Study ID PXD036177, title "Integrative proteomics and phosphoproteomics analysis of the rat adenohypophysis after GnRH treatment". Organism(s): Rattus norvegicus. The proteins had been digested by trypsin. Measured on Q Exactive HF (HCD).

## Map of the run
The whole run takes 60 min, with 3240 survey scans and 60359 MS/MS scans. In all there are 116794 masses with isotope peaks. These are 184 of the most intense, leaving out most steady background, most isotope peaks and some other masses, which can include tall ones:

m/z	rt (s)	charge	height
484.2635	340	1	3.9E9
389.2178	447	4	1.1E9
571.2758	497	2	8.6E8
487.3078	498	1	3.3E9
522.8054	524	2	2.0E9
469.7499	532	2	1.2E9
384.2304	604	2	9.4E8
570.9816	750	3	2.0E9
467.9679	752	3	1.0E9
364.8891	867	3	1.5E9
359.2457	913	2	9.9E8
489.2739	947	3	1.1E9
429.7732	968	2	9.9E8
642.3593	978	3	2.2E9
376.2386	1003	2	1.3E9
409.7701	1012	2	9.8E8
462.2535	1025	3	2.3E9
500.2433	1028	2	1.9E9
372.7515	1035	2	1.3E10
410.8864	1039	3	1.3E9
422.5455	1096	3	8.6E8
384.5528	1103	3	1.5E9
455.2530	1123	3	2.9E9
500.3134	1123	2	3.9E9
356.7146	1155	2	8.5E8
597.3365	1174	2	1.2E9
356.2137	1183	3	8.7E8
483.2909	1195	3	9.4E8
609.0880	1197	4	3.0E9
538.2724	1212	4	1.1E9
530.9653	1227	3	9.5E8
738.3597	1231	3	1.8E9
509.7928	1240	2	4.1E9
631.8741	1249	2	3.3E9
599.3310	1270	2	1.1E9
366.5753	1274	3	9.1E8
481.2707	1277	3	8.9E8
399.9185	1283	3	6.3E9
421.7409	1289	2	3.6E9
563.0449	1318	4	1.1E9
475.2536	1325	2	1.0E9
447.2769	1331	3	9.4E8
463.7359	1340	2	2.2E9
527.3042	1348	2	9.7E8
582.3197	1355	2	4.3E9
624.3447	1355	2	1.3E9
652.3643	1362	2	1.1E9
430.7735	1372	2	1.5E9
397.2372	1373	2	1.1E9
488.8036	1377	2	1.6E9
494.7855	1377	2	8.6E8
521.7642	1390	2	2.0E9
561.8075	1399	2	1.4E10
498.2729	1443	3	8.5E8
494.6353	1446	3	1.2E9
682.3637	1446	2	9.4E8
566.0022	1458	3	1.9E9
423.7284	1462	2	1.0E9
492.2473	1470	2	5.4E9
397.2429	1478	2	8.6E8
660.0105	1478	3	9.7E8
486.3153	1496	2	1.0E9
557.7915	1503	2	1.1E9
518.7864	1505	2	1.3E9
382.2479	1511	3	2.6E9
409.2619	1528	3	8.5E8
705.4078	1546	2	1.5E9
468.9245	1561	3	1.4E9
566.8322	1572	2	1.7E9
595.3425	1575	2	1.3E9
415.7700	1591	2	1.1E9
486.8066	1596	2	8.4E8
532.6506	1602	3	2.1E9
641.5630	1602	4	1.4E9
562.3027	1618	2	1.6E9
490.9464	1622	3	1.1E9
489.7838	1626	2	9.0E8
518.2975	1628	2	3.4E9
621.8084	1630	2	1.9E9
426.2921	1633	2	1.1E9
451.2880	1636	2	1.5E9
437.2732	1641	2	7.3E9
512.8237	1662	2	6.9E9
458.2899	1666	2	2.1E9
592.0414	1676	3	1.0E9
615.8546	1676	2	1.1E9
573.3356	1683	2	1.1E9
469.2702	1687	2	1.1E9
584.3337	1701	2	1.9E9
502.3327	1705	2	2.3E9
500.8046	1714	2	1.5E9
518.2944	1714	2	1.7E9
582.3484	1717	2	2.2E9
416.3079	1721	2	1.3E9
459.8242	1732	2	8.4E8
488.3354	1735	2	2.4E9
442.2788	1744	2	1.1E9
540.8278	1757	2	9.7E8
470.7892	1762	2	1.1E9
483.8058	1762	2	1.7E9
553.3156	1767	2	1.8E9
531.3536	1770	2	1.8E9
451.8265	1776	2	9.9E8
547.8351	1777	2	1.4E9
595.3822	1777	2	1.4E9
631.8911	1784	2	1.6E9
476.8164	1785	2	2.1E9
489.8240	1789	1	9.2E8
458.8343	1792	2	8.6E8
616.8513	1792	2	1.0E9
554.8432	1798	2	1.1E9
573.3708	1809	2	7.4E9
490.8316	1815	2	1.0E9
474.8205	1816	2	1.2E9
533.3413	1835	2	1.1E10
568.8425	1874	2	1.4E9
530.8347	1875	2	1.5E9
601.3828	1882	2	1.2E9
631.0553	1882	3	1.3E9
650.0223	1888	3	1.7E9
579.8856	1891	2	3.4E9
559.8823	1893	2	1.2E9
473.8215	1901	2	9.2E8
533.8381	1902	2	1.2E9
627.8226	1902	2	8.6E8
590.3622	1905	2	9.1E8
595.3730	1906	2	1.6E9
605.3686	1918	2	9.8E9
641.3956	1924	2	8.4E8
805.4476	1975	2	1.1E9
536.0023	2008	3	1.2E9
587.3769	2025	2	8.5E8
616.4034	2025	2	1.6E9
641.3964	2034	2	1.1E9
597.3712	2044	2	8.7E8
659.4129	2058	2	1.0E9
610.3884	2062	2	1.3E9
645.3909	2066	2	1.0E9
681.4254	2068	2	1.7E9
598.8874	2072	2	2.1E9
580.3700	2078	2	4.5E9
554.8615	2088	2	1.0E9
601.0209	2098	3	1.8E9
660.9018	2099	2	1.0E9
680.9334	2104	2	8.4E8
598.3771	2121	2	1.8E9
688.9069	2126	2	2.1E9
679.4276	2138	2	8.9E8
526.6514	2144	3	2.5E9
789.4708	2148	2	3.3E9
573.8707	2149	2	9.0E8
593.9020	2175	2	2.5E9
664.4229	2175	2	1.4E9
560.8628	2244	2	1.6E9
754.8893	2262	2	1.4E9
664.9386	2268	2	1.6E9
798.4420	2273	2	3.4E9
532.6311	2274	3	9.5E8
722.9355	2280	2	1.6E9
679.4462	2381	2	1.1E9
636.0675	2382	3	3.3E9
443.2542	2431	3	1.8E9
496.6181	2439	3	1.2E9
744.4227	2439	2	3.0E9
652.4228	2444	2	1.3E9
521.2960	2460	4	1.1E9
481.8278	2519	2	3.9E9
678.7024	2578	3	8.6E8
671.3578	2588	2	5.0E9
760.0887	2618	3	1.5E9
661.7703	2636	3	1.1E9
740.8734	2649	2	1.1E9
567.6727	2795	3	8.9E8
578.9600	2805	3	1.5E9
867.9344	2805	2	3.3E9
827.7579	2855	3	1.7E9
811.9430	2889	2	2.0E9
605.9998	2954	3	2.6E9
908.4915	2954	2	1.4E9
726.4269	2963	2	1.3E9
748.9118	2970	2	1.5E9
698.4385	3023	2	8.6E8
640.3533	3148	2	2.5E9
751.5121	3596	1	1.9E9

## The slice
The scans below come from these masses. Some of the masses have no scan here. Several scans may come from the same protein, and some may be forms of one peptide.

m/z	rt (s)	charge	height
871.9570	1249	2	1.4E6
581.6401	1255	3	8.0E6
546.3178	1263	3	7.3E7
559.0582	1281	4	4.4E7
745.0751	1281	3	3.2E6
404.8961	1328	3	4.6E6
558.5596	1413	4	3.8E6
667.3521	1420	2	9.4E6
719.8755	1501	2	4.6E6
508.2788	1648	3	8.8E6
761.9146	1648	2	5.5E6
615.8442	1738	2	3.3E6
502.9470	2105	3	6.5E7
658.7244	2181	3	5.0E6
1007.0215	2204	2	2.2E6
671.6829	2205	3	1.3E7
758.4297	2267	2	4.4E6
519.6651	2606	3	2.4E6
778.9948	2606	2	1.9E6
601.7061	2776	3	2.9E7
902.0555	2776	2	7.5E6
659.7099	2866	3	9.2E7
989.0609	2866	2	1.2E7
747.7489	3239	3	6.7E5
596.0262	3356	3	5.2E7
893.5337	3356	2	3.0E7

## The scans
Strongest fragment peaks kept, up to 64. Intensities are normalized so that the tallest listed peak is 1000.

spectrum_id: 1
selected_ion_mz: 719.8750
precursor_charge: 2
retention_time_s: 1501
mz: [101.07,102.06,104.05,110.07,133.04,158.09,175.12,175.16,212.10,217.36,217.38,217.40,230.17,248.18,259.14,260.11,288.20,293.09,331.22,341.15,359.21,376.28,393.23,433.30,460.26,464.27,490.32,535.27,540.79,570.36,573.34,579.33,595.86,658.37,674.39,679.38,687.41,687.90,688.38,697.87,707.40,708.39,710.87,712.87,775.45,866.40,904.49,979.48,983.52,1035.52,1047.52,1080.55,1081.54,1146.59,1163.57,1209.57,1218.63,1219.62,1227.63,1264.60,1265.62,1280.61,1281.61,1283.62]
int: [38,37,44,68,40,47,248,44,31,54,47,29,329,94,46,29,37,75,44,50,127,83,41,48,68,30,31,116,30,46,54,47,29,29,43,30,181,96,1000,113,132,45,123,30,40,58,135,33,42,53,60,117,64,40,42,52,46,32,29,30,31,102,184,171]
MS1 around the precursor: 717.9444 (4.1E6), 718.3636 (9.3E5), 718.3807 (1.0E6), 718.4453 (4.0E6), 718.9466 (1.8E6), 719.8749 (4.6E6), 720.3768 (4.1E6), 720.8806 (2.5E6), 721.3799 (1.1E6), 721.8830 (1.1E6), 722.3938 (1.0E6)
Annotated peaks:
175.12,y1 +R
535.27,y4 +MQT
866.40,y7 +TTE
979.48,y8 +L
1080.55,y9 +T
359.21,b1 +[TMT6plex]-E
460.26,b2 +T
573.34,b3 +L
674.39,b4 +T
775.45,b5 +T
904.49,b6 +E
1035.52,b7 +M
1163.57,b8 +Q
158.09,y1-NH3
259.14,y2-NH3
331.22,a1
710.87,p-H2O++
101.07,imm Q
102.06,imm E
104.05,imm M
230.17,cleaved tag
Leading candidate: [TMT6plex]-ETLTTEMQTR 0.99
From: SUZ12 polycomb repressive complex 2 subunit (Suz12, A0A8I6AIG5)

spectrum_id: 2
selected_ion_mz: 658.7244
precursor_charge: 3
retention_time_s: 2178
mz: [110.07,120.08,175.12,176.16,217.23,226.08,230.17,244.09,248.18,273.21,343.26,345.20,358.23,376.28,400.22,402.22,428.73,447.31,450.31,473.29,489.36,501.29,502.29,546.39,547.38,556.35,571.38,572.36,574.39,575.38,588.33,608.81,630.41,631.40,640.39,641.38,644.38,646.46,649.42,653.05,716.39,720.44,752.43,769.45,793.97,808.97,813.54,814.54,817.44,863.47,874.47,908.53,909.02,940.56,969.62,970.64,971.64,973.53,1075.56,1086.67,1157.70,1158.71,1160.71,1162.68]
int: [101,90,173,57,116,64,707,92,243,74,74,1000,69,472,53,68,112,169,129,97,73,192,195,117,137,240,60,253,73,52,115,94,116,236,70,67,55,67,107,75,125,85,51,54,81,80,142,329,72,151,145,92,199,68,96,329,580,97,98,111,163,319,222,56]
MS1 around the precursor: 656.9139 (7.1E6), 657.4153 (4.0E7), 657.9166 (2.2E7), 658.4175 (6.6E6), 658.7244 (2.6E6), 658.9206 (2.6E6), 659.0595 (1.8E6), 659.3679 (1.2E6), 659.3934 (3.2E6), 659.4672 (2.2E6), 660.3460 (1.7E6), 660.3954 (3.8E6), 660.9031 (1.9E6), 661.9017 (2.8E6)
Annotated peaks:
175.12,y1 +R
863.47,y7
1075.56,y9 +PD
752.43,y11++ +AK[TMT6plex]
808.97,y12++ +L
358.23,b1 +[TMT6plex]-Q
450.31,b4++ +LAK[TMT6plex]
556.35,b6++ +PD
720.44,b9++ +NTL
793.97,b10++ +F
653.05,p-NH3+++
120.08,imm F
230.17,cleaved tag
Leading candidate: [TMT6plex]-QLAK[TMT6plex]PDNTLFVNR 0.90
From: VPS8 subunit of CORVET complex (Vps8, A0A8I5XWN5)

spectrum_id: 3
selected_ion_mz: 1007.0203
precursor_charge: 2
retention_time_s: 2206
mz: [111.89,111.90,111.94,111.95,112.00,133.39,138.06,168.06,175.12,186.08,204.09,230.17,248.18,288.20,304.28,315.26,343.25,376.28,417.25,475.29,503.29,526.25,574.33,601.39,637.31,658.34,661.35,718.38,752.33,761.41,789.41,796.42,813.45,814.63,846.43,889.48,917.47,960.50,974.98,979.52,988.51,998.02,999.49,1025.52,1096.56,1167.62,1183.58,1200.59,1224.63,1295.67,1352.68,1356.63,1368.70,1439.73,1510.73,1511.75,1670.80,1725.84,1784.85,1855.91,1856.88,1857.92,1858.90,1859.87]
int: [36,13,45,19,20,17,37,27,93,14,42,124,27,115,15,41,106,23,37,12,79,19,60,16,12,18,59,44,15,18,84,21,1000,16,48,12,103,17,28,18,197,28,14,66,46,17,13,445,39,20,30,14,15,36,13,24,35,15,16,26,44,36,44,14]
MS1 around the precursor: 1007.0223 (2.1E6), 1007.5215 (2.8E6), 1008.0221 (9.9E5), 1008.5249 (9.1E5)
Annotated peaks:
175.12,y1 +R
288.20,y2 +I
417.25,y3 +E
813.45,y7
1025.52,y9 +PD
1096.56,y10 +A
1224.63,y12 +GA
1295.67,y13 +A
1352.68,y14 +G
1439.73,y15 +S
1670.80,y17 +C[Carbamidomethyl]A
343.25,b1 +[TMT6plex]-L
503.29,b2 +C[Carbamidomethyl]
574.33,b3 +A
661.35,b4 +S
718.38,b5 +G
789.41,b6 +A
846.43,b7 +G
917.47,b8 +A
988.51,b9 +A
1200.59,b11 +PD
1368.70,b13 +PA
1725.84,b16 +VEE
796.42,y7-NH3
315.26,a1
475.29,a2
761.41,a6
889.48,a8
998.02,p-H2O++
526.25,internal PAVEE
230.17,cleaved tag
Leading candidate: [TMT6plex]-LC[Carbamidomethyl]ASGAGAAPDPAVEEIR 0.99
From: Cytosolic Fe-S cluster assembly factor NUBP1 (Nubp1, Q5I0L4)

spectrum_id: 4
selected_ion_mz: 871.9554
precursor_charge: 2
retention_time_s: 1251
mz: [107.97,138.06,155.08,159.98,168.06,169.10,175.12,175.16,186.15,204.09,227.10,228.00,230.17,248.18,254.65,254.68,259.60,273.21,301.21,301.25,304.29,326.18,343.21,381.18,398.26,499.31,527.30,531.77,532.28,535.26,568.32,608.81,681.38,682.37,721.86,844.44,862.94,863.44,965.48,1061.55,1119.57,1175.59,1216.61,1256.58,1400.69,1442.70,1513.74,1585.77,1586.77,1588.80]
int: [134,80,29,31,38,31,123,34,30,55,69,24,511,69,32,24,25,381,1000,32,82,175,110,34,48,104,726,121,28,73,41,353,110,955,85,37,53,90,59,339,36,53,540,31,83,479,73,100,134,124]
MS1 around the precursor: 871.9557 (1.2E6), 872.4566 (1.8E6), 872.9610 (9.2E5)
Annotated peaks:
175.12,y1 +R
343.21,y3 +PA
568.32,y6 +PGA
682.37,y8 +GG
965.48,y11 +PAD
531.77,y12++ +P
1216.61,y14 +PG
608.81,y14++
1442.70,y16 +PE
721.86,y16++
301.21,b1 +[TMT6plex]-A
398.26,b2 +P
527.30,b3 +E
681.38,b5 +PG
1061.55,b9
1175.59,b11 +GG
1400.69,b14 +PGA
326.18,y3-NH3
273.21,a1
499.31,a3
862.94,p-H2O++
863.44,p-NH3++
155.08,internal PG
169.10,internal PA
227.10,internal PE
230.17,cleaved tag
Leading candidate: [TMT6plex]-APEPGPPADGGPGAPAR 0.99
From: Sorting nexin (Snx18, D3ZZ38)

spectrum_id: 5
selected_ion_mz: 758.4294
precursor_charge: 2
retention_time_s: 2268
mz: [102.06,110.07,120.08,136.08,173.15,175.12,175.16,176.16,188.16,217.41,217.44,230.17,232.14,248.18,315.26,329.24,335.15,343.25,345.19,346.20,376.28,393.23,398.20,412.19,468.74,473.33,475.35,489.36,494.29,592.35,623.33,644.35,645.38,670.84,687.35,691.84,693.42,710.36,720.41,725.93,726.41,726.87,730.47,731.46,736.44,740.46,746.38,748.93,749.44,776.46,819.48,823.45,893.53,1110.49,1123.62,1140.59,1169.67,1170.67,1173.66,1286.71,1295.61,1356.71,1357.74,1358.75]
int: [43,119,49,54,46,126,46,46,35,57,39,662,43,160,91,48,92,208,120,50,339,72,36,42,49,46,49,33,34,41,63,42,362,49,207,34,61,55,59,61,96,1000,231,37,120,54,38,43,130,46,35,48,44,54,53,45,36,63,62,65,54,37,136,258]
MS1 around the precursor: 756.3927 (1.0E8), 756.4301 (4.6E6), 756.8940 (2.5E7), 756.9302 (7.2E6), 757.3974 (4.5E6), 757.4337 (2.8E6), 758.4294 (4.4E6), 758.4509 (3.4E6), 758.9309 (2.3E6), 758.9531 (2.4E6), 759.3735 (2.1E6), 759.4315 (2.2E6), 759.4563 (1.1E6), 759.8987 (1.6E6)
Annotated peaks:
376.28,y1 +K[TMT6plex]
475.35,y2 +V
693.42,y4 +SM
893.53,y6 +SI
1123.62,y8 +TE
393.23,b1 +[TMT6plex]-Y
494.29,b2 +T
623.33,b3 +E
710.36,b4 +S
823.45,b5 +I
1140.59,b8 +SMV
749.44,p-H2O++
102.06,imm E
136.08,imm Y
230.17,cleaved tag
Leading candidate: [TMT6plex]-YTESISMVK[TMT6plex] 0.99
From: Sialidase-1 (Neu1, Q99PW3)

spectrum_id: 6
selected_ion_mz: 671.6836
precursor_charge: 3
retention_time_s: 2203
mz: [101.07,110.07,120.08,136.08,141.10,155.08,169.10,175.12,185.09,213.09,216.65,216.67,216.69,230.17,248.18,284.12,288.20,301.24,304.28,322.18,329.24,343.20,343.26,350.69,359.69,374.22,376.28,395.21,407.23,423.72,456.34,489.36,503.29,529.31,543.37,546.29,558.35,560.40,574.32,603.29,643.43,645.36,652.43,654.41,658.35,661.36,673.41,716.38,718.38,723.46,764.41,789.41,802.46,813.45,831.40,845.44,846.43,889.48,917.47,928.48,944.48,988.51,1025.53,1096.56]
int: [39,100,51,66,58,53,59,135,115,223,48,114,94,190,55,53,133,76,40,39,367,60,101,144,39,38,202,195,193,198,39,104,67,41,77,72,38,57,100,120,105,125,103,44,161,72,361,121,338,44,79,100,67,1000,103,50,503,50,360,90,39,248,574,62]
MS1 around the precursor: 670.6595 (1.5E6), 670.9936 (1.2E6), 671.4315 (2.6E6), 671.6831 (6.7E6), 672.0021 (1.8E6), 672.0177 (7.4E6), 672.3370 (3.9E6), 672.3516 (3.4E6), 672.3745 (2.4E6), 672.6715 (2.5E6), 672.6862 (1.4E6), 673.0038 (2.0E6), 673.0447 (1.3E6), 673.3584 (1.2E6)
Same neutral mass as scan 3, in a different charge state and at about the same time. Recurring here: scan 3's b7, b8, b9, y1, y2, y7, y9 and y10.
Annotated peaks:
175.12,y1 +R
288.20,y2 +I
546.29,y4 +EE
645.36,y5 +V
813.45,y7 +PA
407.23,y7++
928.48,y8 +D
1025.53,y9 +P
1096.56,y10 +A
343.26,b1 +[TMT6plex]-L
503.29,b2 +C[Carbamidomethyl]
574.32,b3 +A
661.36,b4 +S
718.38,b5 +G
789.41,b6 +A
846.43,b7 +G
917.47,b8 +A
988.51,b9 +A
889.48,a8
141.10,internal AP-CO
169.10,internal AP
185.09,internal PD-CO
213.09,internal PD
284.12,internal APD
230.17,cleaved tag
Leading candidate: [TMT6plex]-LC[Carbamidomethyl]ASGAGAAPDPAVEEIR 0.99
From: Cytosolic Fe-S cluster assembly factor NUBP1 (Nubp1, Q5I0L4)

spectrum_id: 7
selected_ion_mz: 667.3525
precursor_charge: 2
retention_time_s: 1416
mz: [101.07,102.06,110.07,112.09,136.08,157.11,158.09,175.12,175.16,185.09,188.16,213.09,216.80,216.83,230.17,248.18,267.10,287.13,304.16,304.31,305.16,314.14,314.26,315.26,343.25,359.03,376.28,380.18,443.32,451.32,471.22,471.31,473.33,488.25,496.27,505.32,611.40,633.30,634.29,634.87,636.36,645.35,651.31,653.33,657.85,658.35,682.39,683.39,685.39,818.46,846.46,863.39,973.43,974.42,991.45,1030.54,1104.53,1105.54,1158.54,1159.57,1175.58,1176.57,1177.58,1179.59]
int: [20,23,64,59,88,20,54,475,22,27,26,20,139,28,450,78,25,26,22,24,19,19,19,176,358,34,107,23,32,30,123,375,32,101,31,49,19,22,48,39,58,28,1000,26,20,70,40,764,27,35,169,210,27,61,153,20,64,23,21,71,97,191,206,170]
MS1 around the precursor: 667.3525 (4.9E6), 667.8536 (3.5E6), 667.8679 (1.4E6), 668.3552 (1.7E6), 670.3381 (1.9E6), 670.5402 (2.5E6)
Annotated peaks:
175.12,y1 +R
304.16,y2 +E
488.25,y4 +PS
651.31,y5 +Y
863.39,y7 +PD
991.45,y8 +Q
343.25,b1 +[TMT6plex]-I
471.31,b2 +Q
683.39,b4 +PD
846.46,b5 +Y
1030.54,b7 +PS
157.11,y1-H2O
158.09,y1-NH3
287.13,y2-NH3
471.22,y4-NH3
633.30,y5-H2O
634.29,y5-NH3
973.43,y8-H2O
974.42,y8-NH3
315.26,a1
443.32,a2
658.35,p-H2O++
185.09,internal PS
213.09,internal PD
314.14,internal PSE
101.07,imm Q
102.06,imm E
112.09,imm R-NH3
136.08,imm Y
230.17,cleaved tag
Leading candidate: [TMT6plex]-IQPDYPSER 0.99
From: Sin3A associated protein 130 (Sap130, A0ABK0MAF5)

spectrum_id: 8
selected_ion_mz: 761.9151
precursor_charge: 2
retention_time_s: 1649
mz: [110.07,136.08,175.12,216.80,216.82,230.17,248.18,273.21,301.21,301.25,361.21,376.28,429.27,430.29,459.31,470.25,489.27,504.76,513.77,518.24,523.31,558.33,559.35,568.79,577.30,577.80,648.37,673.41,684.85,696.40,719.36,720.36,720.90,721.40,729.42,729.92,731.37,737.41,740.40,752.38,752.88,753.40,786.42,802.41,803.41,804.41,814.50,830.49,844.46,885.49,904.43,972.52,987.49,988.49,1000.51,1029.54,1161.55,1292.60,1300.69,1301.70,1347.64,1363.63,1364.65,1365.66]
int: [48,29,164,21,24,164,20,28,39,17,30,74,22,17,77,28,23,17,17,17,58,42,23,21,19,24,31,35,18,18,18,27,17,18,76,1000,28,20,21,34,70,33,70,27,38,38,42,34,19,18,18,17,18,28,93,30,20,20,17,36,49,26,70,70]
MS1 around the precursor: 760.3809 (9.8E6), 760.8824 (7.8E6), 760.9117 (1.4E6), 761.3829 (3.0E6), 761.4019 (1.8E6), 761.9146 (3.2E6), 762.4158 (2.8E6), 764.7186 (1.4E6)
Annotated peaks:
376.28,y1 +K[TMT6plex]
523.31,y2 +M[Oxidation]
737.41,y4 +VD
301.21,b1 +[TMT6plex]-A
429.27,b2 +Q
786.42,b5 +ELD
885.49,b6 +V
1000.51,b7 +D
459.31,y2-CH4SO
673.41,y4-CH4SO
273.21,a1
972.52,a7
729.92,p-CH4SO++
753.40,p-NH3++
230.17,cleaved tag
Leading candidate: [TMT6plex]-AQELDVDM[Oxidation]K[TMT6plex] 0.90
From: NADH dehydrogenase [ubiquinone] iron-sulfur protein 8, mitochondrial (Ndufs8, A0A8I6AL00)

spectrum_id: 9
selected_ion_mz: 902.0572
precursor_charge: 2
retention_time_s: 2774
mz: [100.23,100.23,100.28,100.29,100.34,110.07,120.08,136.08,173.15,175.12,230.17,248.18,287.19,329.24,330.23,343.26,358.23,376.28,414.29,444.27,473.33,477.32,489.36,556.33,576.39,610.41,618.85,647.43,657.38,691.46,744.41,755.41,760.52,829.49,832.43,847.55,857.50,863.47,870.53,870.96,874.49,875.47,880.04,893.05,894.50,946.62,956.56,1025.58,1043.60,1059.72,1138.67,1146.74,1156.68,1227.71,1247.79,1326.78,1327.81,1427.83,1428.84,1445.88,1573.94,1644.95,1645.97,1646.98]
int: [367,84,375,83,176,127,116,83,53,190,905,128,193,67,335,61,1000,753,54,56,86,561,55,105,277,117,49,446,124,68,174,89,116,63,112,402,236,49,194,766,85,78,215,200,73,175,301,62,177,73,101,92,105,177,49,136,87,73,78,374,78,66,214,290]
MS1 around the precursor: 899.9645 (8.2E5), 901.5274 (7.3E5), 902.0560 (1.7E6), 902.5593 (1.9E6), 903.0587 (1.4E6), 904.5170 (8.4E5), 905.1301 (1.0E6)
Annotated peaks:
376.28,y1 +K[TMT6plex]
477.32,y2 +T
576.39,y3 +V
647.43,y4 +A
760.52,y5 +I
847.55,y6 +S
946.62,y7 +V
1146.74,y9 +SL
1247.79,y10 +T
1445.88,y12 +PT
287.19,b1 +[TMT6plex]-G
358.23,b2 +A
556.33,b4 +PT
657.38,b5 +T
744.41,b6 +S
857.50,b7 +L
956.56,b8 +V
1043.60,b9 +S
1156.68,b10 +I
1227.71,b11 +A
1326.78,b12 +V
1427.83,b13 +T
1428.84,y12-NH3
1025.58,b9-H2O
1138.67,b10-H2O
330.23,a2
829.49,a7
893.05,p-H2O++
230.17,cleaved tag
Leading candidate: [TMT6plex]-GAPTTSLVSIAVTK[TMT6plex] 0.99
From: Alpha-aminoadipic semialdehyde dehydrogenase (Aldh7a1, Q64057)

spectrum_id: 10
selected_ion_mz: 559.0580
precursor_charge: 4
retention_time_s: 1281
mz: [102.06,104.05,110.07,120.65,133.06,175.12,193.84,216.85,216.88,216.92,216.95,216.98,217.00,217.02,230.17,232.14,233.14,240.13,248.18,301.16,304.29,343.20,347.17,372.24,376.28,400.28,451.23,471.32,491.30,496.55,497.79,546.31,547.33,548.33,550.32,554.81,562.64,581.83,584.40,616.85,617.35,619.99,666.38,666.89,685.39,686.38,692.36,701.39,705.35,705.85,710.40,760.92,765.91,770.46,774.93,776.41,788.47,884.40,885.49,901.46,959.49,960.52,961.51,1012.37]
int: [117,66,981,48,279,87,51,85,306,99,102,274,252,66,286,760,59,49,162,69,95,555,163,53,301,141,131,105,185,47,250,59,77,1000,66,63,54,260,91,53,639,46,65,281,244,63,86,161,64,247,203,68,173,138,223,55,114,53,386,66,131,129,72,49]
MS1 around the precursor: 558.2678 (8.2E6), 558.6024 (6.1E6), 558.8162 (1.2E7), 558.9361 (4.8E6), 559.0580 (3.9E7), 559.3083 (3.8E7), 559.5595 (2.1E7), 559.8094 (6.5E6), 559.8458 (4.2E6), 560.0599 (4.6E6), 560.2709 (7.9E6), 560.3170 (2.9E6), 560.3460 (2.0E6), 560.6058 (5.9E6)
Annotated peaks:
376.28,y1 +K[TMT6plex]
491.30,y2 +D
548.33,y3 +G
685.39,y4 +H
343.20,y4++
901.46,y6 +SE
451.23,y6++
301.16,y6+++
497.79,b4++
546.31,b5++ +P
581.83,b6++ +A
617.35,b7++ +A
666.89,b8++ +V
710.40,b9++ +S
774.93,b10++ +E
562.64,b11+++ +H
619.99,b13+++ +GD
701.39,b9-H2O++
765.91,b10-H2O++
554.81,p-NH3++++
240.13,internal PAA
102.06,imm E
110.07,imm H
230.17,cleaved tag
Leading candidate: [TMT6plex]-DK[TMT6plex]YEPAAVSEHGDK[TMT6plex] 0.99
From: Sodium/potassium-transporting ATPase subunit alpha-1 (Atp1a1, P06685)

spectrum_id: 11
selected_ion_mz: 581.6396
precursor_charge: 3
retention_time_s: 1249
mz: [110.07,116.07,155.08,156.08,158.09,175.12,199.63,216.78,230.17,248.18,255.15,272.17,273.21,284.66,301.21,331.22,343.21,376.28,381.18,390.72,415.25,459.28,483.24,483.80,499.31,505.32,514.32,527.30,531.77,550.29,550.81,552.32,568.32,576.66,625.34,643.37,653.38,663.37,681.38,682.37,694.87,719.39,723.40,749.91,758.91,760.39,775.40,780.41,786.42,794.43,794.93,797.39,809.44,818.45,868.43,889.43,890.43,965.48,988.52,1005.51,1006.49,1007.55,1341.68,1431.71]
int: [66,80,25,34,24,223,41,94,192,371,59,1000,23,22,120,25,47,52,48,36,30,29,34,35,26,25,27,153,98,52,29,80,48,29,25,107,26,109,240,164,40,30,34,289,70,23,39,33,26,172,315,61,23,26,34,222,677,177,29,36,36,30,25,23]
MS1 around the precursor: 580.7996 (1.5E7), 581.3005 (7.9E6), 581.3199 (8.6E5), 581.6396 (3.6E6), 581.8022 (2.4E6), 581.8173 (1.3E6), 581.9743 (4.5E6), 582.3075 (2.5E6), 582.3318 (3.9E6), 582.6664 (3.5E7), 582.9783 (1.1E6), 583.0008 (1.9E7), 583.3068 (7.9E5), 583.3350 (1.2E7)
Same neutral mass as scan 4, at another charge and at about the same time. The peaks in common include that scan's b3, b5, y1, y3, y6, y8, y11 and y12++.
Annotated peaks:
175.12,y1 +R
343.21,y3 +PA
568.32,y6 +PGA
284.66,y6++
625.34,y7 +G
682.37,y8 +G
797.39,y9 +D
868.43,y10 +A
965.48,y11 +P
483.24,y11++
531.77,y12++ +P
301.21,b1 +[TMT6plex]-A
527.30,b3 +PE
681.38,b5 +PG
158.09,y1-NH3
663.37,b5-H2O
273.21,a1
499.31,a3
653.38,a5
381.18,internal PEPG
230.17,cleaved tag
Leading candidate: [TMT6plex]-APEPGPPADGGPGAPAR 0.95; [TMT6plex]-APEPGPPADGGPGAAPR 0.05
From: Sorting nexin (Snx18, D3ZZ38)

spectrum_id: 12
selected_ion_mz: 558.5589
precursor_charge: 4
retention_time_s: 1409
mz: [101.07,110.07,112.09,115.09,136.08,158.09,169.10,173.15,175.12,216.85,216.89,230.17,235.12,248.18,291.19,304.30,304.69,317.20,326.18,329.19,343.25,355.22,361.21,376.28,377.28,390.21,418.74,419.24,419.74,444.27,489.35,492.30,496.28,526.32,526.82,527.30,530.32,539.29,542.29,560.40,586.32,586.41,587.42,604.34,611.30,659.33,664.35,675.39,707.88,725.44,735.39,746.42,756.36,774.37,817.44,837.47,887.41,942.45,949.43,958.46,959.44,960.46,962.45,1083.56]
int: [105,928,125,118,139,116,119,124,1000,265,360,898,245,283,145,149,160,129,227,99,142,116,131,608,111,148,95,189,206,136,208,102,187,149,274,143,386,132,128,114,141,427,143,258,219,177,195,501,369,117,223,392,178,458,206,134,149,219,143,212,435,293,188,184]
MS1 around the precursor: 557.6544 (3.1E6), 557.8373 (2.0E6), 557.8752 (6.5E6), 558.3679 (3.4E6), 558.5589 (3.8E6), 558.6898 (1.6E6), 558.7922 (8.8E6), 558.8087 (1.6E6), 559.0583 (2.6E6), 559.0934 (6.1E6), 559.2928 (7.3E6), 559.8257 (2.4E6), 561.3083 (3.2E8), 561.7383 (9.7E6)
Annotated peaks:
376.28,y1 +K[TMT6plex]
489.35,y2 +L
560.40,y3 +A
542.29,y7++
707.88,y10++ +PPH
343.25,b1 +[TMT6plex]-L
604.34,b4 +SSS
675.39,b5 +A
746.42,b6 +A
110.07,imm H
230.17,cleaved tag
Leading candidate: [TMT6plex]-LSSSAAAPPHPHC[Carbamidomethyl]EALK[TMT6plex] 0.85; none of these 0.15
From: VPS8 subunit of CORVET complex (Vps8, A0A8I5XWN5)

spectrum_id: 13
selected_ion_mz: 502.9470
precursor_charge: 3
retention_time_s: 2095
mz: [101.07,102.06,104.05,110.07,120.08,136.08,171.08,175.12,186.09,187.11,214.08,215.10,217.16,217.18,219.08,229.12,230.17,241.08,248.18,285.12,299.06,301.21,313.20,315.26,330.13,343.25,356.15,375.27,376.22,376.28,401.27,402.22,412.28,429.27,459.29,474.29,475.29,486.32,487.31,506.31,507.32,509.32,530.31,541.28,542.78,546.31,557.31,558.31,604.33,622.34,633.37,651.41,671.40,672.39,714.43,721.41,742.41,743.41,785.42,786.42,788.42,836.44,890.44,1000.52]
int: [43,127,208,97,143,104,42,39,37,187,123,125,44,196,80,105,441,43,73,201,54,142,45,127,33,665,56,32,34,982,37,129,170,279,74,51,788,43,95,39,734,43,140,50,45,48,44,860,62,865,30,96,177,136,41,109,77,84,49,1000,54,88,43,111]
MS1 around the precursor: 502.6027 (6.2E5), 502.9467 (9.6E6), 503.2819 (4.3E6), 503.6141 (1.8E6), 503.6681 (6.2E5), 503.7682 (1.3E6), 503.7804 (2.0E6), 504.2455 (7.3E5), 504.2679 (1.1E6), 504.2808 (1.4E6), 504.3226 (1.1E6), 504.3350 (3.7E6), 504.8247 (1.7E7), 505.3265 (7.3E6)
Relative to scan 8, this peptide measures about 16.00 Da lighter. Shared peaks include scan 8's b1, b2, b5, b7 and y1. Shifted by that mass: scan 8's y2 to 507.32, y4 to 721.41.
Annotated peaks:
376.28,y1 +K[TMT6plex]
507.32,y2 +M
622.34,y3 +D
721.41,y4 +V
836.44,y5 +D
301.21,b1 +[TMT6plex]-A
429.27,b2 +Q
558.31,b3 +E
671.40,b4 +L
786.42,b5 +D
1000.52,b7 +VD
541.28,b3-NH3
401.27,a2
530.31,a3
187.11,internal DV-CO
215.10,internal DV
229.12,internal LD
330.13,internal DVD
101.07,imm Q
102.06,imm E
104.05,imm M
230.17,cleaved tag
Leading candidate: [TMT6plex]-AQELDVDMK[TMT6plex] 0.99
From: NADH dehydrogenase [ubiquinone] iron-sulfur protein 8, mitochondrial (Ndufs8, A0A8I6AL00)

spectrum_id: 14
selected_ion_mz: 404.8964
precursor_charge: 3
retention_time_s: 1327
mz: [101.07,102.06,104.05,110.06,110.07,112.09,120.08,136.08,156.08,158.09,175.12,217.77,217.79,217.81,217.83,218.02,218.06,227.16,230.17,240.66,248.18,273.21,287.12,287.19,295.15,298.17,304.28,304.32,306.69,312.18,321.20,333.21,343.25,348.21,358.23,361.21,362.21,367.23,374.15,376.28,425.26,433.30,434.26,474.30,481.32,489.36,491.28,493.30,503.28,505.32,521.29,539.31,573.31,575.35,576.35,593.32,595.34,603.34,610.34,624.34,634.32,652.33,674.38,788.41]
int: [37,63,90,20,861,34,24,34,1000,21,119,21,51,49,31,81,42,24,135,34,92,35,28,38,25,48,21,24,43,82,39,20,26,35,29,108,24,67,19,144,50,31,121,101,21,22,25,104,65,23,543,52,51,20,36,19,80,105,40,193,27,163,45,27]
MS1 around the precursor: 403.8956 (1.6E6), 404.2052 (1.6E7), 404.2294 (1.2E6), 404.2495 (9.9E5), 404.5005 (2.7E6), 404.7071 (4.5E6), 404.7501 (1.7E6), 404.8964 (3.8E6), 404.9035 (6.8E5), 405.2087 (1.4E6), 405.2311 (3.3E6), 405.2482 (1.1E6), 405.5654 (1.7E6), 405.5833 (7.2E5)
Annotated peaks:
175.12,y1 +R
312.18,y2 +H
425.26,y3 +I
539.31,y4 +N
610.34,y5 +A
361.21,b1 +[TMT6plex]-M
474.30,b2 +I
603.34,b3 +E
674.38,b4 +A
788.41,b5 +N
158.09,y1-NH3
295.15,y2-NH3
521.29,y4-H2O
593.32,y5-NH3
333.21,a1
575.35,a3
102.06,imm E
104.05,imm M
110.07,imm H
112.09,imm R-NH3
230.17,cleaved tag
Leading candidate: [TMT6plex]-MIEANIHR 0.99
From: Circadian locomoter output cycles protein kaput (Clock, A0A0G2K8N0)

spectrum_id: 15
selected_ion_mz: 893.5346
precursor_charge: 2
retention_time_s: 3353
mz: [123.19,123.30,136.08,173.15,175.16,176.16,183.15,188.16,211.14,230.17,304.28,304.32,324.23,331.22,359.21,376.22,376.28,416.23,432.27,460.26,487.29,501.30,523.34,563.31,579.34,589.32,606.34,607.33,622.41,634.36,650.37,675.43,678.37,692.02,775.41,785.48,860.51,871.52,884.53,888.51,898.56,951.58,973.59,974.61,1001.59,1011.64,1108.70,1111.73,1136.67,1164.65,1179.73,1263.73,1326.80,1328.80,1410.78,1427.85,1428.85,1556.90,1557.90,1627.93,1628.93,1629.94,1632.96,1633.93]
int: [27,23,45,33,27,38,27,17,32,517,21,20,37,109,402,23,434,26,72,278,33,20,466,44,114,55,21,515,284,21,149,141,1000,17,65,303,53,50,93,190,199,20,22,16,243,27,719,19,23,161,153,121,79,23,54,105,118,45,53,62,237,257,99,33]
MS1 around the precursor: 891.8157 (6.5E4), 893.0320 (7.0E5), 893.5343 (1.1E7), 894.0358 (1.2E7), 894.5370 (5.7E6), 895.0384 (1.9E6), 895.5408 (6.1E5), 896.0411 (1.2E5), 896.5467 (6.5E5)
Annotated peaks:
376.28,y1 +K[TMT6plex]
523.34,y2 +F
622.41,y3 +V
785.48,y4 +Y
898.56,y5 +L
1011.64,y6 +I
1108.70,y7 +P
1179.73,y8 +A
1326.80,y9 +F
1427.85,y10 +T
359.21,b1 +[TMT6plex]-E
460.26,b2 +T
607.33,b3 +F
678.37,b4 +A
775.41,b5 +P
888.51,b6 +I
1001.59,b7 +L
1164.65,b8 +Y
1410.78,b10 +VF
589.32,b3-H2O
331.22,a1
432.27,a2
579.34,a3
650.37,a4
860.51,a6
973.59,a7
884.53,p-H2O++
183.15,internal PI-CO
211.14,internal PI
324.23,internal PIL
376.22,internal LYV
487.29,internal PILY
136.08,imm Y
230.17,cleaved tag
1428.85,y10 isotope
Leading candidate: [TMT6plex]-ETFAPILYVFK[TMT6plex] 0.99
From: Alpha-aminoadipic semialdehyde dehydrogenase (Aldh7a1, Q64057)

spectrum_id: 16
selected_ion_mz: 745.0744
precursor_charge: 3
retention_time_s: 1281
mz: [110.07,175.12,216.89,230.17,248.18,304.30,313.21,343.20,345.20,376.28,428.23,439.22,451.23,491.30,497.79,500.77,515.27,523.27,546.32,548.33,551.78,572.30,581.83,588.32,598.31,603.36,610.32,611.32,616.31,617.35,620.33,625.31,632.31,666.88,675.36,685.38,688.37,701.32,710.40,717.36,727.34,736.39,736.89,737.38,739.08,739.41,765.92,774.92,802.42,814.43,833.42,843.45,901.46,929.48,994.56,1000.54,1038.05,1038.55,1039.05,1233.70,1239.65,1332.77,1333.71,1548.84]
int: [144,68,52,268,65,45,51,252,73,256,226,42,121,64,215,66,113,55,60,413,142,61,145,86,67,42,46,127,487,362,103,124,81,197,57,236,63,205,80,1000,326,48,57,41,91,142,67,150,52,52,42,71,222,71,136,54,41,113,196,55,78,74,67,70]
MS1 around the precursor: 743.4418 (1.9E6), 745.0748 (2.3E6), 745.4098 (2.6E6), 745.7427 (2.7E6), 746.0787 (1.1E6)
The same neutral mass as scan 10, in a different charge state and at about the same time. The peaks in common include scan 10's b10++, y1, y2, y3, y4, y4++, y6 and y6++.
Annotated peaks:
376.28,y1 +K[TMT6plex]
491.30,y2 +D
548.33,y3 +G
685.38,y4 +H
343.20,y4++
814.43,y5 +E
901.46,y6 +S
451.23,y6++
1000.54,y7 +V
500.77,y7++
1239.65,y10 +PAA
620.33,y10++
345.20,b1 +[TMT6plex]-D
994.56,b4 +K[TMT6plex]YE
497.79,b4++
546.32,b5++ +P
581.83,b6++ +A
617.35,b7++ +A
1332.77,b8 +V
666.88,b8++
710.40,b9++ +S
1548.84,b10 +E
774.92,b10++
843.45,b11++ +H
929.48,b13++ +GD
765.92,b10-H2O++
739.08,p-H2O+++
739.41,p-NH3+++
110.07,imm H
230.17,cleaved tag
Leading candidate: [TMT6plex]-DK[TMT6plex]YEPAAVSEHGDK[TMT6plex] 0.99
From: Sodium/potassium-transporting ATPase subunit alpha-1 (Atp1a1, P06685)

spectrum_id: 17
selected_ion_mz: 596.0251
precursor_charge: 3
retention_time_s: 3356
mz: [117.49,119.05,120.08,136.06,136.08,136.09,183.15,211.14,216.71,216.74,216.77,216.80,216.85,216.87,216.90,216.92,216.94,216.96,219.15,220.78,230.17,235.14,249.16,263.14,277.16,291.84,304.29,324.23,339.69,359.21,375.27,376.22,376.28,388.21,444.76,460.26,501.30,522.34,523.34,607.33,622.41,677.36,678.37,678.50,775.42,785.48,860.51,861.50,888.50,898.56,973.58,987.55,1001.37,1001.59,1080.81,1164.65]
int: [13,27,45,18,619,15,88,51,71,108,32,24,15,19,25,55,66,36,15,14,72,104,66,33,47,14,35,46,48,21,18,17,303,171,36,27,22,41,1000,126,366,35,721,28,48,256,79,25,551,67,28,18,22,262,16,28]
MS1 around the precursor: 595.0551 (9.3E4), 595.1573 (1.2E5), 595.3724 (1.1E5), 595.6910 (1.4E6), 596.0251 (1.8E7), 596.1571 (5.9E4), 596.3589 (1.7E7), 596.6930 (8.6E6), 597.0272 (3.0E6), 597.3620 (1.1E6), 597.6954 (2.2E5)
The same neutral mass as scan 15, in a different charge state and at about the same time. Recurring here: scan 15's b6, b7, b8, y1, y2, y3, y4 and y5.
Annotated peaks:
376.28,y1 +K[TMT6plex]
523.34,y2 +F
622.41,y3 +V
785.48,y4 +Y
898.56,y5 +L
359.21,b1 +[TMT6plex]-E
460.26,b2 +T
607.33,b3 +F
678.37,b4 +A
775.42,b5 +P
888.50,b6 +I
1001.59,b7 +L
1164.65,b8 +Y
860.51,a6
183.15,internal PI-CO
211.14,internal PI
235.14,internal YV-CO
249.16,internal LY-CO
263.14,internal YV
277.16,internal LY
324.23,internal PIL
376.22,internal LYV
120.08,imm F
136.08,imm Y
230.17,cleaved tag
Leading candidate: [TMT6plex]-ETFAPILYVFK[TMT6plex] 0.99
From: Alpha-aminoadipic semialdehyde dehydrogenase (Aldh7a1, Q64057)

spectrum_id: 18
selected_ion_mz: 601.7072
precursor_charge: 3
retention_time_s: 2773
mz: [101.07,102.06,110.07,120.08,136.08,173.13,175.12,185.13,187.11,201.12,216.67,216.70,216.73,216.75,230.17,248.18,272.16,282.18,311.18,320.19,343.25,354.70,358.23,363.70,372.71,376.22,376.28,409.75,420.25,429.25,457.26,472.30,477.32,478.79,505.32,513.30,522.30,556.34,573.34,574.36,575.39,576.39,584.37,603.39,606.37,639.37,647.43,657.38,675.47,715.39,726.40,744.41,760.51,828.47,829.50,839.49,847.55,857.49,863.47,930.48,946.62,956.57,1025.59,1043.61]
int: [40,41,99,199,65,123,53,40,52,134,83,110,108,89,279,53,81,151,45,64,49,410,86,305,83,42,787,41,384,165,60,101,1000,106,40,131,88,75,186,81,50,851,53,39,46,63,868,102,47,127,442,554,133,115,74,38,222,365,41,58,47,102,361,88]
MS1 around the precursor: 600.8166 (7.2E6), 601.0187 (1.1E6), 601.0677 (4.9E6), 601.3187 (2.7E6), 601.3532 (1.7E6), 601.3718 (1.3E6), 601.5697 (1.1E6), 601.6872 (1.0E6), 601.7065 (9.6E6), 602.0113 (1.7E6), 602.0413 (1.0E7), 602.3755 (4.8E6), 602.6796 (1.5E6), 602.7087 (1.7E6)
Same neutral mass as scan 9, at another charge and at about the same time. The peaks in common include that scan's b8, y1, y2, y3, y4, y5, y6 and y7.
Annotated peaks:
376.28,y1 +K[TMT6plex]
477.32,y2 +T
576.39,y3 +V
647.43,y4 +A
760.51,y5 +I
847.55,y6 +S
946.62,y7 +V
358.23,b2 +[TMT6plex]-GA
556.34,b4 +PT
657.38,b5 +T
744.41,b6 +S
857.49,b7 +L
956.57,b8 +V
639.37,b5-H2O
726.40,b6-H2O
839.49,b7-H2O
1025.59,b9-H2O
829.50,a7
173.13,internal SL-CO
185.13,internal IA
187.11,internal VS
201.12,internal SL
272.16,internal SIA
230.17,cleaved tag
Leading candidate: [TMT6plex]-GAPTTSLVSIAVTK[TMT6plex] 0.99
From: Alpha-aminoadipic semialdehyde dehydrogenase (Aldh7a1, Q64057)

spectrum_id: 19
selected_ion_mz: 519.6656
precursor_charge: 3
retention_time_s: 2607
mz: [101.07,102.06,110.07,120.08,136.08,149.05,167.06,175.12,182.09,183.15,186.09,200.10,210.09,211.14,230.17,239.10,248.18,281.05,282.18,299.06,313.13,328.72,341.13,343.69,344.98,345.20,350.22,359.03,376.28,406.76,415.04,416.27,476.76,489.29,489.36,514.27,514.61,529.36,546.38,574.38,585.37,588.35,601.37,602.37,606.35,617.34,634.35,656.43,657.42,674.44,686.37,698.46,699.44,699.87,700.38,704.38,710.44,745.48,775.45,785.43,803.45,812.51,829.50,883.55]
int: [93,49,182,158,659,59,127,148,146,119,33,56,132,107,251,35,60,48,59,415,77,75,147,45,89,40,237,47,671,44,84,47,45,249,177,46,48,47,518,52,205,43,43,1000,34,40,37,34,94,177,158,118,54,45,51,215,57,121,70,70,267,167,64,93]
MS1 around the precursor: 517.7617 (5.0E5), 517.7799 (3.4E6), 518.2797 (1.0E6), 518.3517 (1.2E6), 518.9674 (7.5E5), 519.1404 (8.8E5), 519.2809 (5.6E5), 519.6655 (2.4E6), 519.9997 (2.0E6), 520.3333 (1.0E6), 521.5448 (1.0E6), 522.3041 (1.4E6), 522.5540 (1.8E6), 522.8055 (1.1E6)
Annotated peaks:
376.28,y1 +K[TMT6plex]
489.36,y2 +I
546.38,y3 +G
674.44,y4 +Q
745.48,y5 +A
489.29,b3 +[TMT6plex]-STA
602.37,b4 +L
812.51,b6 +PL
883.55,b7 +A
529.36,y3-NH3
656.43,y4-H2O
657.42,y4-NH3
282.18,internal ALP
101.07,imm Q
230.17,cleaved tag
Leading candidate: [TMT6plex]-STALPLAQGIK[TMT6plex] 0.99
From: Alpha-aminoadipic semialdehyde dehydrogenase (Aldh7a1, Q64057)

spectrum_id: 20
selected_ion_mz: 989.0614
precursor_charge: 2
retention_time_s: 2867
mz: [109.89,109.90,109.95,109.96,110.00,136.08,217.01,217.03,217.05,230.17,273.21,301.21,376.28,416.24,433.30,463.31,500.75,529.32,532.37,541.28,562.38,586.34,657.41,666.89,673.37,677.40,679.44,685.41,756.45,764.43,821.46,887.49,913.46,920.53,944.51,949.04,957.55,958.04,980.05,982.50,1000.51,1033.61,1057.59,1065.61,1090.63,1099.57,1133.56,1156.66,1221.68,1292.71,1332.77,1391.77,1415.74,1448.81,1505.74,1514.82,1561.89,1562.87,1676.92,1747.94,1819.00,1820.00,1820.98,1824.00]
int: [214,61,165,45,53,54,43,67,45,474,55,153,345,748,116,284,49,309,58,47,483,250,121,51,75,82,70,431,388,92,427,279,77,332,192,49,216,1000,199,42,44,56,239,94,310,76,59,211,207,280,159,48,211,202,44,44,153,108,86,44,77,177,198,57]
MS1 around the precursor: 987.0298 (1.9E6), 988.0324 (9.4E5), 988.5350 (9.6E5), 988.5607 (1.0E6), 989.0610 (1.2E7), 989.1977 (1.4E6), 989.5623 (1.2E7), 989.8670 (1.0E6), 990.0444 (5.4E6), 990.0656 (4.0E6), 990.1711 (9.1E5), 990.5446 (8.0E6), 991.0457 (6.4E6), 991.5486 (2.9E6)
Annotated peaks:
376.28,y1 +K[TMT6plex]
463.31,y2 +S
562.38,y3 +V
677.40,y4 +D
764.43,y5 +S
821.46,y6 +G
920.53,y7 +V
1033.61,y8 +I
1090.63,y9 +G
1221.68,y10 +M
1292.71,y11 +A
1391.77,y12 +V
1448.81,y13 +G
1561.89,y14 +I
1676.92,y15 +D
301.21,b1 +[TMT6plex]-A
416.24,b2 +D
529.32,b3 +I
586.34,b4 +G
685.41,b5 +V
756.45,b6 +A
887.49,b7 +M
944.51,b8 +G
1057.59,b9 +I
1156.66,b10 +V
1415.74,b13 +GSD
1514.82,b14 +V
273.21,a1
657.41,a5
980.05,p-H2O++
230.17,cleaved tag
Leading candidate: [TMT6plex]-ADIGVAMGIVGSDVSK[TMT6plex] 0.99
From: Sodium/potassium-transporting ATPase subunit alpha-1 (Atp1a1, P06685)
Another precursor seems to contribute: [TMT6plex]-YGGPPPDSVYSGVQPGIGTEVFVGK[TMT6plex], 3+, precursor 989.20. Ions: y2 433.30, y3 532.37, y4 679.44, b7 913.46, y8 1065.61, y11 1332.77

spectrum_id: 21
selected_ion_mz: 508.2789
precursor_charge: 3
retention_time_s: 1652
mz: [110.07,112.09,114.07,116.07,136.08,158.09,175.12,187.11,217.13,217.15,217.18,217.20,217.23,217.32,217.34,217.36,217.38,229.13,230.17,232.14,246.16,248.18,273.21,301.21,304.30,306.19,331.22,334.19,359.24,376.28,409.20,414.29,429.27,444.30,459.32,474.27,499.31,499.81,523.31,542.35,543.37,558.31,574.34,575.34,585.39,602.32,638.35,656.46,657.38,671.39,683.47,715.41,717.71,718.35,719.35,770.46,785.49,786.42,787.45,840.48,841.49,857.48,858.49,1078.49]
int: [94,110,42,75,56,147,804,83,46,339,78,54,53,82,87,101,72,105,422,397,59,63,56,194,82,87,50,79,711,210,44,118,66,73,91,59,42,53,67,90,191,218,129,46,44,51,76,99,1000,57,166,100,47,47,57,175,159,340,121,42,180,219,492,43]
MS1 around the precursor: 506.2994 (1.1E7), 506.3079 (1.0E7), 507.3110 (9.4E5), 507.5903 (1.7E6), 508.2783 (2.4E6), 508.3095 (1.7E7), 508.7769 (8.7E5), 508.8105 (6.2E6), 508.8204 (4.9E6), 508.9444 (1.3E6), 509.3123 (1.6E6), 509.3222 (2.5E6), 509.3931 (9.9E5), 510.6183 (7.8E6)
The same neutral mass as scan 8, at another charge and at about the same time. Shared peaks include scan 8's b1, b2, b5, y1 and y2.
Annotated peaks:
376.28,y1 +K[TMT6plex]
523.31,y2 +M[Oxidation]
638.35,y3 +D
301.21,b1 +[TMT6plex]-A
429.27,b2 +Q
558.31,b3 +E
671.39,b4 +L
786.42,b5 +D
459.32,y2-CH4SO
574.34,y3-CH4SO
273.21,a1
230.17,cleaved tag
Leading candidate: [TMT6plex]-AQELDVDM[Oxidation]K[TMT6plex] 0.90
From: NADH dehydrogenase [ubiquinone] iron-sulfur protein 8, mitochondrial (Ndufs8, A0A8I6AL00)

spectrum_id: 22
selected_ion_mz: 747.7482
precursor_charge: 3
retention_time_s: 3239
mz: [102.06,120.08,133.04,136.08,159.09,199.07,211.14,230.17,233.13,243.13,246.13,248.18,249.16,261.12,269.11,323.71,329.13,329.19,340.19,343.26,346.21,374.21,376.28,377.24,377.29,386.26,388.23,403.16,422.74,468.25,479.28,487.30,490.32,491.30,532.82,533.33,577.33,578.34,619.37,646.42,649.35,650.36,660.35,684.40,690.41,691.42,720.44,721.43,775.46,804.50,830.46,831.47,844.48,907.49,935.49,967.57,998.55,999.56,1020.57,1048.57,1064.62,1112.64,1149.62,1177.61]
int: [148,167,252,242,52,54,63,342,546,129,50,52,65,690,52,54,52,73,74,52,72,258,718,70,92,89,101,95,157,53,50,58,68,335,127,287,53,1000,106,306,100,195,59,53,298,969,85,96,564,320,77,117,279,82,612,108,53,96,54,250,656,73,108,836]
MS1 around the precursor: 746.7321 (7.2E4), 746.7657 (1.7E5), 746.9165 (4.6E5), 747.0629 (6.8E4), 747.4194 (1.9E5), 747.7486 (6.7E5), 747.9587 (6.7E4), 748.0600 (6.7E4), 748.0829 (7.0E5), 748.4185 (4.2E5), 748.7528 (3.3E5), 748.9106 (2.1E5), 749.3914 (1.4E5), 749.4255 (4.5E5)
Annotated peaks:
376.28,y1 +K[TMT6plex]
491.30,y2 +D
578.34,y3 +S
691.42,y4 +L
346.21,y4++
804.50,y5 +I
967.57,y6 +Y
1064.62,y7 +P
532.82,y7++
386.26,b2 +[TMT6plex]-GV
533.33,b3 +F
646.42,b4 +L
775.46,b5 +E
935.49,b6 +C[Carbamidomethyl]
1048.57,b7 +L
1177.61,b8 +E
907.49,a6
1020.57,a7
1149.62,a8
233.13,internal PY-CO
243.13,internal LE
261.12,internal PY
340.19,internal LEP
374.21,internal PYI
403.16,internal LEC[Carbamidomethyl]
487.30,internal PYIL
102.06,imm E
120.08,imm F
133.04,imm C(cam)
136.08,imm Y
230.17,cleaved tag
Leading candidate: [TMT6plex]-GVFLEC[Carbamidomethyl]LEPYILSDK[TMT6plex] 0.99
From: VPS8 subunit of CORVET complex (Vps8, A0A8I5XWN5)

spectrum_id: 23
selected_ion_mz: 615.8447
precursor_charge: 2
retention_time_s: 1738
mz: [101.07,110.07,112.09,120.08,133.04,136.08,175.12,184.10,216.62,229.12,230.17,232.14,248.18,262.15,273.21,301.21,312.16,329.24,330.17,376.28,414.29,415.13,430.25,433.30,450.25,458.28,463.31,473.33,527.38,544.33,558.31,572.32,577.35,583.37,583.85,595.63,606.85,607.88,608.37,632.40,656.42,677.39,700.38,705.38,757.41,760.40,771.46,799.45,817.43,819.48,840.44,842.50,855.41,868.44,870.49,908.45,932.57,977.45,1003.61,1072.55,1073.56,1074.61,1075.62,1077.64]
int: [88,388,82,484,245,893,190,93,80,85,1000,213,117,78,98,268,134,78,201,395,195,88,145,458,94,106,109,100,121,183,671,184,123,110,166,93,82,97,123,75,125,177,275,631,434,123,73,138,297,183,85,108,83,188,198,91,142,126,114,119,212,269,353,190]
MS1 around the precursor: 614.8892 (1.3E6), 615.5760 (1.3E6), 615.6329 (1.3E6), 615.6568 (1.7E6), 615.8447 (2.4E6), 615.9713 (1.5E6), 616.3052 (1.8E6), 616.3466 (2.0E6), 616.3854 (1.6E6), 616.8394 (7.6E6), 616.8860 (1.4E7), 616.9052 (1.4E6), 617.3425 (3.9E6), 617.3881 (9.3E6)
Annotated peaks: no ion series assigned
Leading candidate: unassigned

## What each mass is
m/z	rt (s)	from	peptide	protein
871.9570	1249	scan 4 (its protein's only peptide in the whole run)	[TMT6plex]-APEPGPPADGGPGAPAR	Snx18 (rests on one peptide)
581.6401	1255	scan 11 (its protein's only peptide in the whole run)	[TMT6plex]-APEPGPPADGGPGAPAR	Snx18 (rests on one peptide)
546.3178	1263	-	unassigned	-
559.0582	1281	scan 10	[TMT6plex]-DK[TMT6plex]YEPAAVSEHGDK[TMT6plex]	Atp1a1
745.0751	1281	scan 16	[TMT6plex]-DK[TMT6plex]YEPAAVSEHGDK[TMT6plex]	Atp1a1
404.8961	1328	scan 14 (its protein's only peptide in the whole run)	[TMT6plex]-MIEANIHR	Clock (rests on one peptide)
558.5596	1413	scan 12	[TMT6plex]-LSSSAAAPPHPHC[Carbamidomethyl]EALK[TMT6plex]	Vps8
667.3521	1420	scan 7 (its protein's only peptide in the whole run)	[TMT6plex]-IQPDYPSER	Sap130 (rests on one peptide)
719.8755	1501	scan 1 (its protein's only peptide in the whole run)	[TMT6plex]-ETLTTEMQTR	Suz12 (rests on one peptide)
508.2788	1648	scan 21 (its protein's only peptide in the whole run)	[TMT6plex]-AQELDVDM[Oxidation]K[TMT6plex]	Ndufs8 (rests on one peptide)
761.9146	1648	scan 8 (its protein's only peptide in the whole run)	[TMT6plex]-AQELDVDM[Oxidation]K[TMT6plex]	Ndufs8 (rests on one peptide)
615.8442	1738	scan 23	unassigned	-
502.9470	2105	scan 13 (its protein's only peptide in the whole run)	[TMT6plex]-AQELDVDMK[TMT6plex]	Ndufs8 (rests on one peptide)
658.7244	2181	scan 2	[TMT6plex]-QLAK[TMT6plex]PDNTLFVNR	Vps8
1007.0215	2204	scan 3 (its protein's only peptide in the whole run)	[TMT6plex]-LC[Carbamidomethyl]ASGAGAAPDPAVEEIR	Nubp1 (rests on one peptide)
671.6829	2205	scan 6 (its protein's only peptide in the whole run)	[TMT6plex]-LC[Carbamidomethyl]ASGAGAAPDPAVEEIR	Nubp1 (rests on one peptide)
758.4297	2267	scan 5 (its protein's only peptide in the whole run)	[TMT6plex]-YTESISMVK[TMT6plex]	Neu1 (rests on one peptide)
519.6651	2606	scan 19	[TMT6plex]-STALPLAQGIK[TMT6plex]	Aldh7a1
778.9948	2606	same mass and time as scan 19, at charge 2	[TMT6plex]-STALPLAQGIK[TMT6plex]	Aldh7a1
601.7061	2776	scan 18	[TMT6plex]-GAPTTSLVSIAVTK[TMT6plex]	Aldh7a1
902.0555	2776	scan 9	[TMT6plex]-GAPTTSLVSIAVTK[TMT6plex]	Aldh7a1
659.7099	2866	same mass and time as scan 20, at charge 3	[TMT6plex]-ADIGVAMGIVGSDVSK[TMT6plex]	Atp1a1
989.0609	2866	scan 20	[TMT6plex]-ADIGVAMGIVGSDVSK[TMT6plex]	Atp1a1
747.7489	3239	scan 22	[TMT6plex]-GVFLEC[Carbamidomethyl]LEPYILSDK[TMT6plex]	Vps8
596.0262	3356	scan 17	[TMT6plex]-ETFAPILYVFK[TMT6plex]	Aldh7a1
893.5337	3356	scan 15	[TMT6plex]-ETFAPILYVFK[TMT6plex]	Aldh7a1

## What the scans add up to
- Scans 2, 12 and 22: 3 peptides of VPS8 subunit of CORVET complex (Vps8, A0A8I5XWN5). These scans cover residues 611-625, 839-851 and 1154-1170 of its 1431 residues.
- Scans 9, 15, 17, 18 and 19: 3 peptides of Alpha-aminoadipic semialdehyde dehydrogenase (Aldh7a1, Q64057). These scans cover residues 219-232, 427-437 and 527-537 of its 539 residues.
- Scans 10, 16 and 20: 2 peptides of Sodium/potassium-transporting ATPase subunit alpha-1 (Atp1a1, P06685). These scans cover residues 8-21 and 728-743 of its 1023 residues.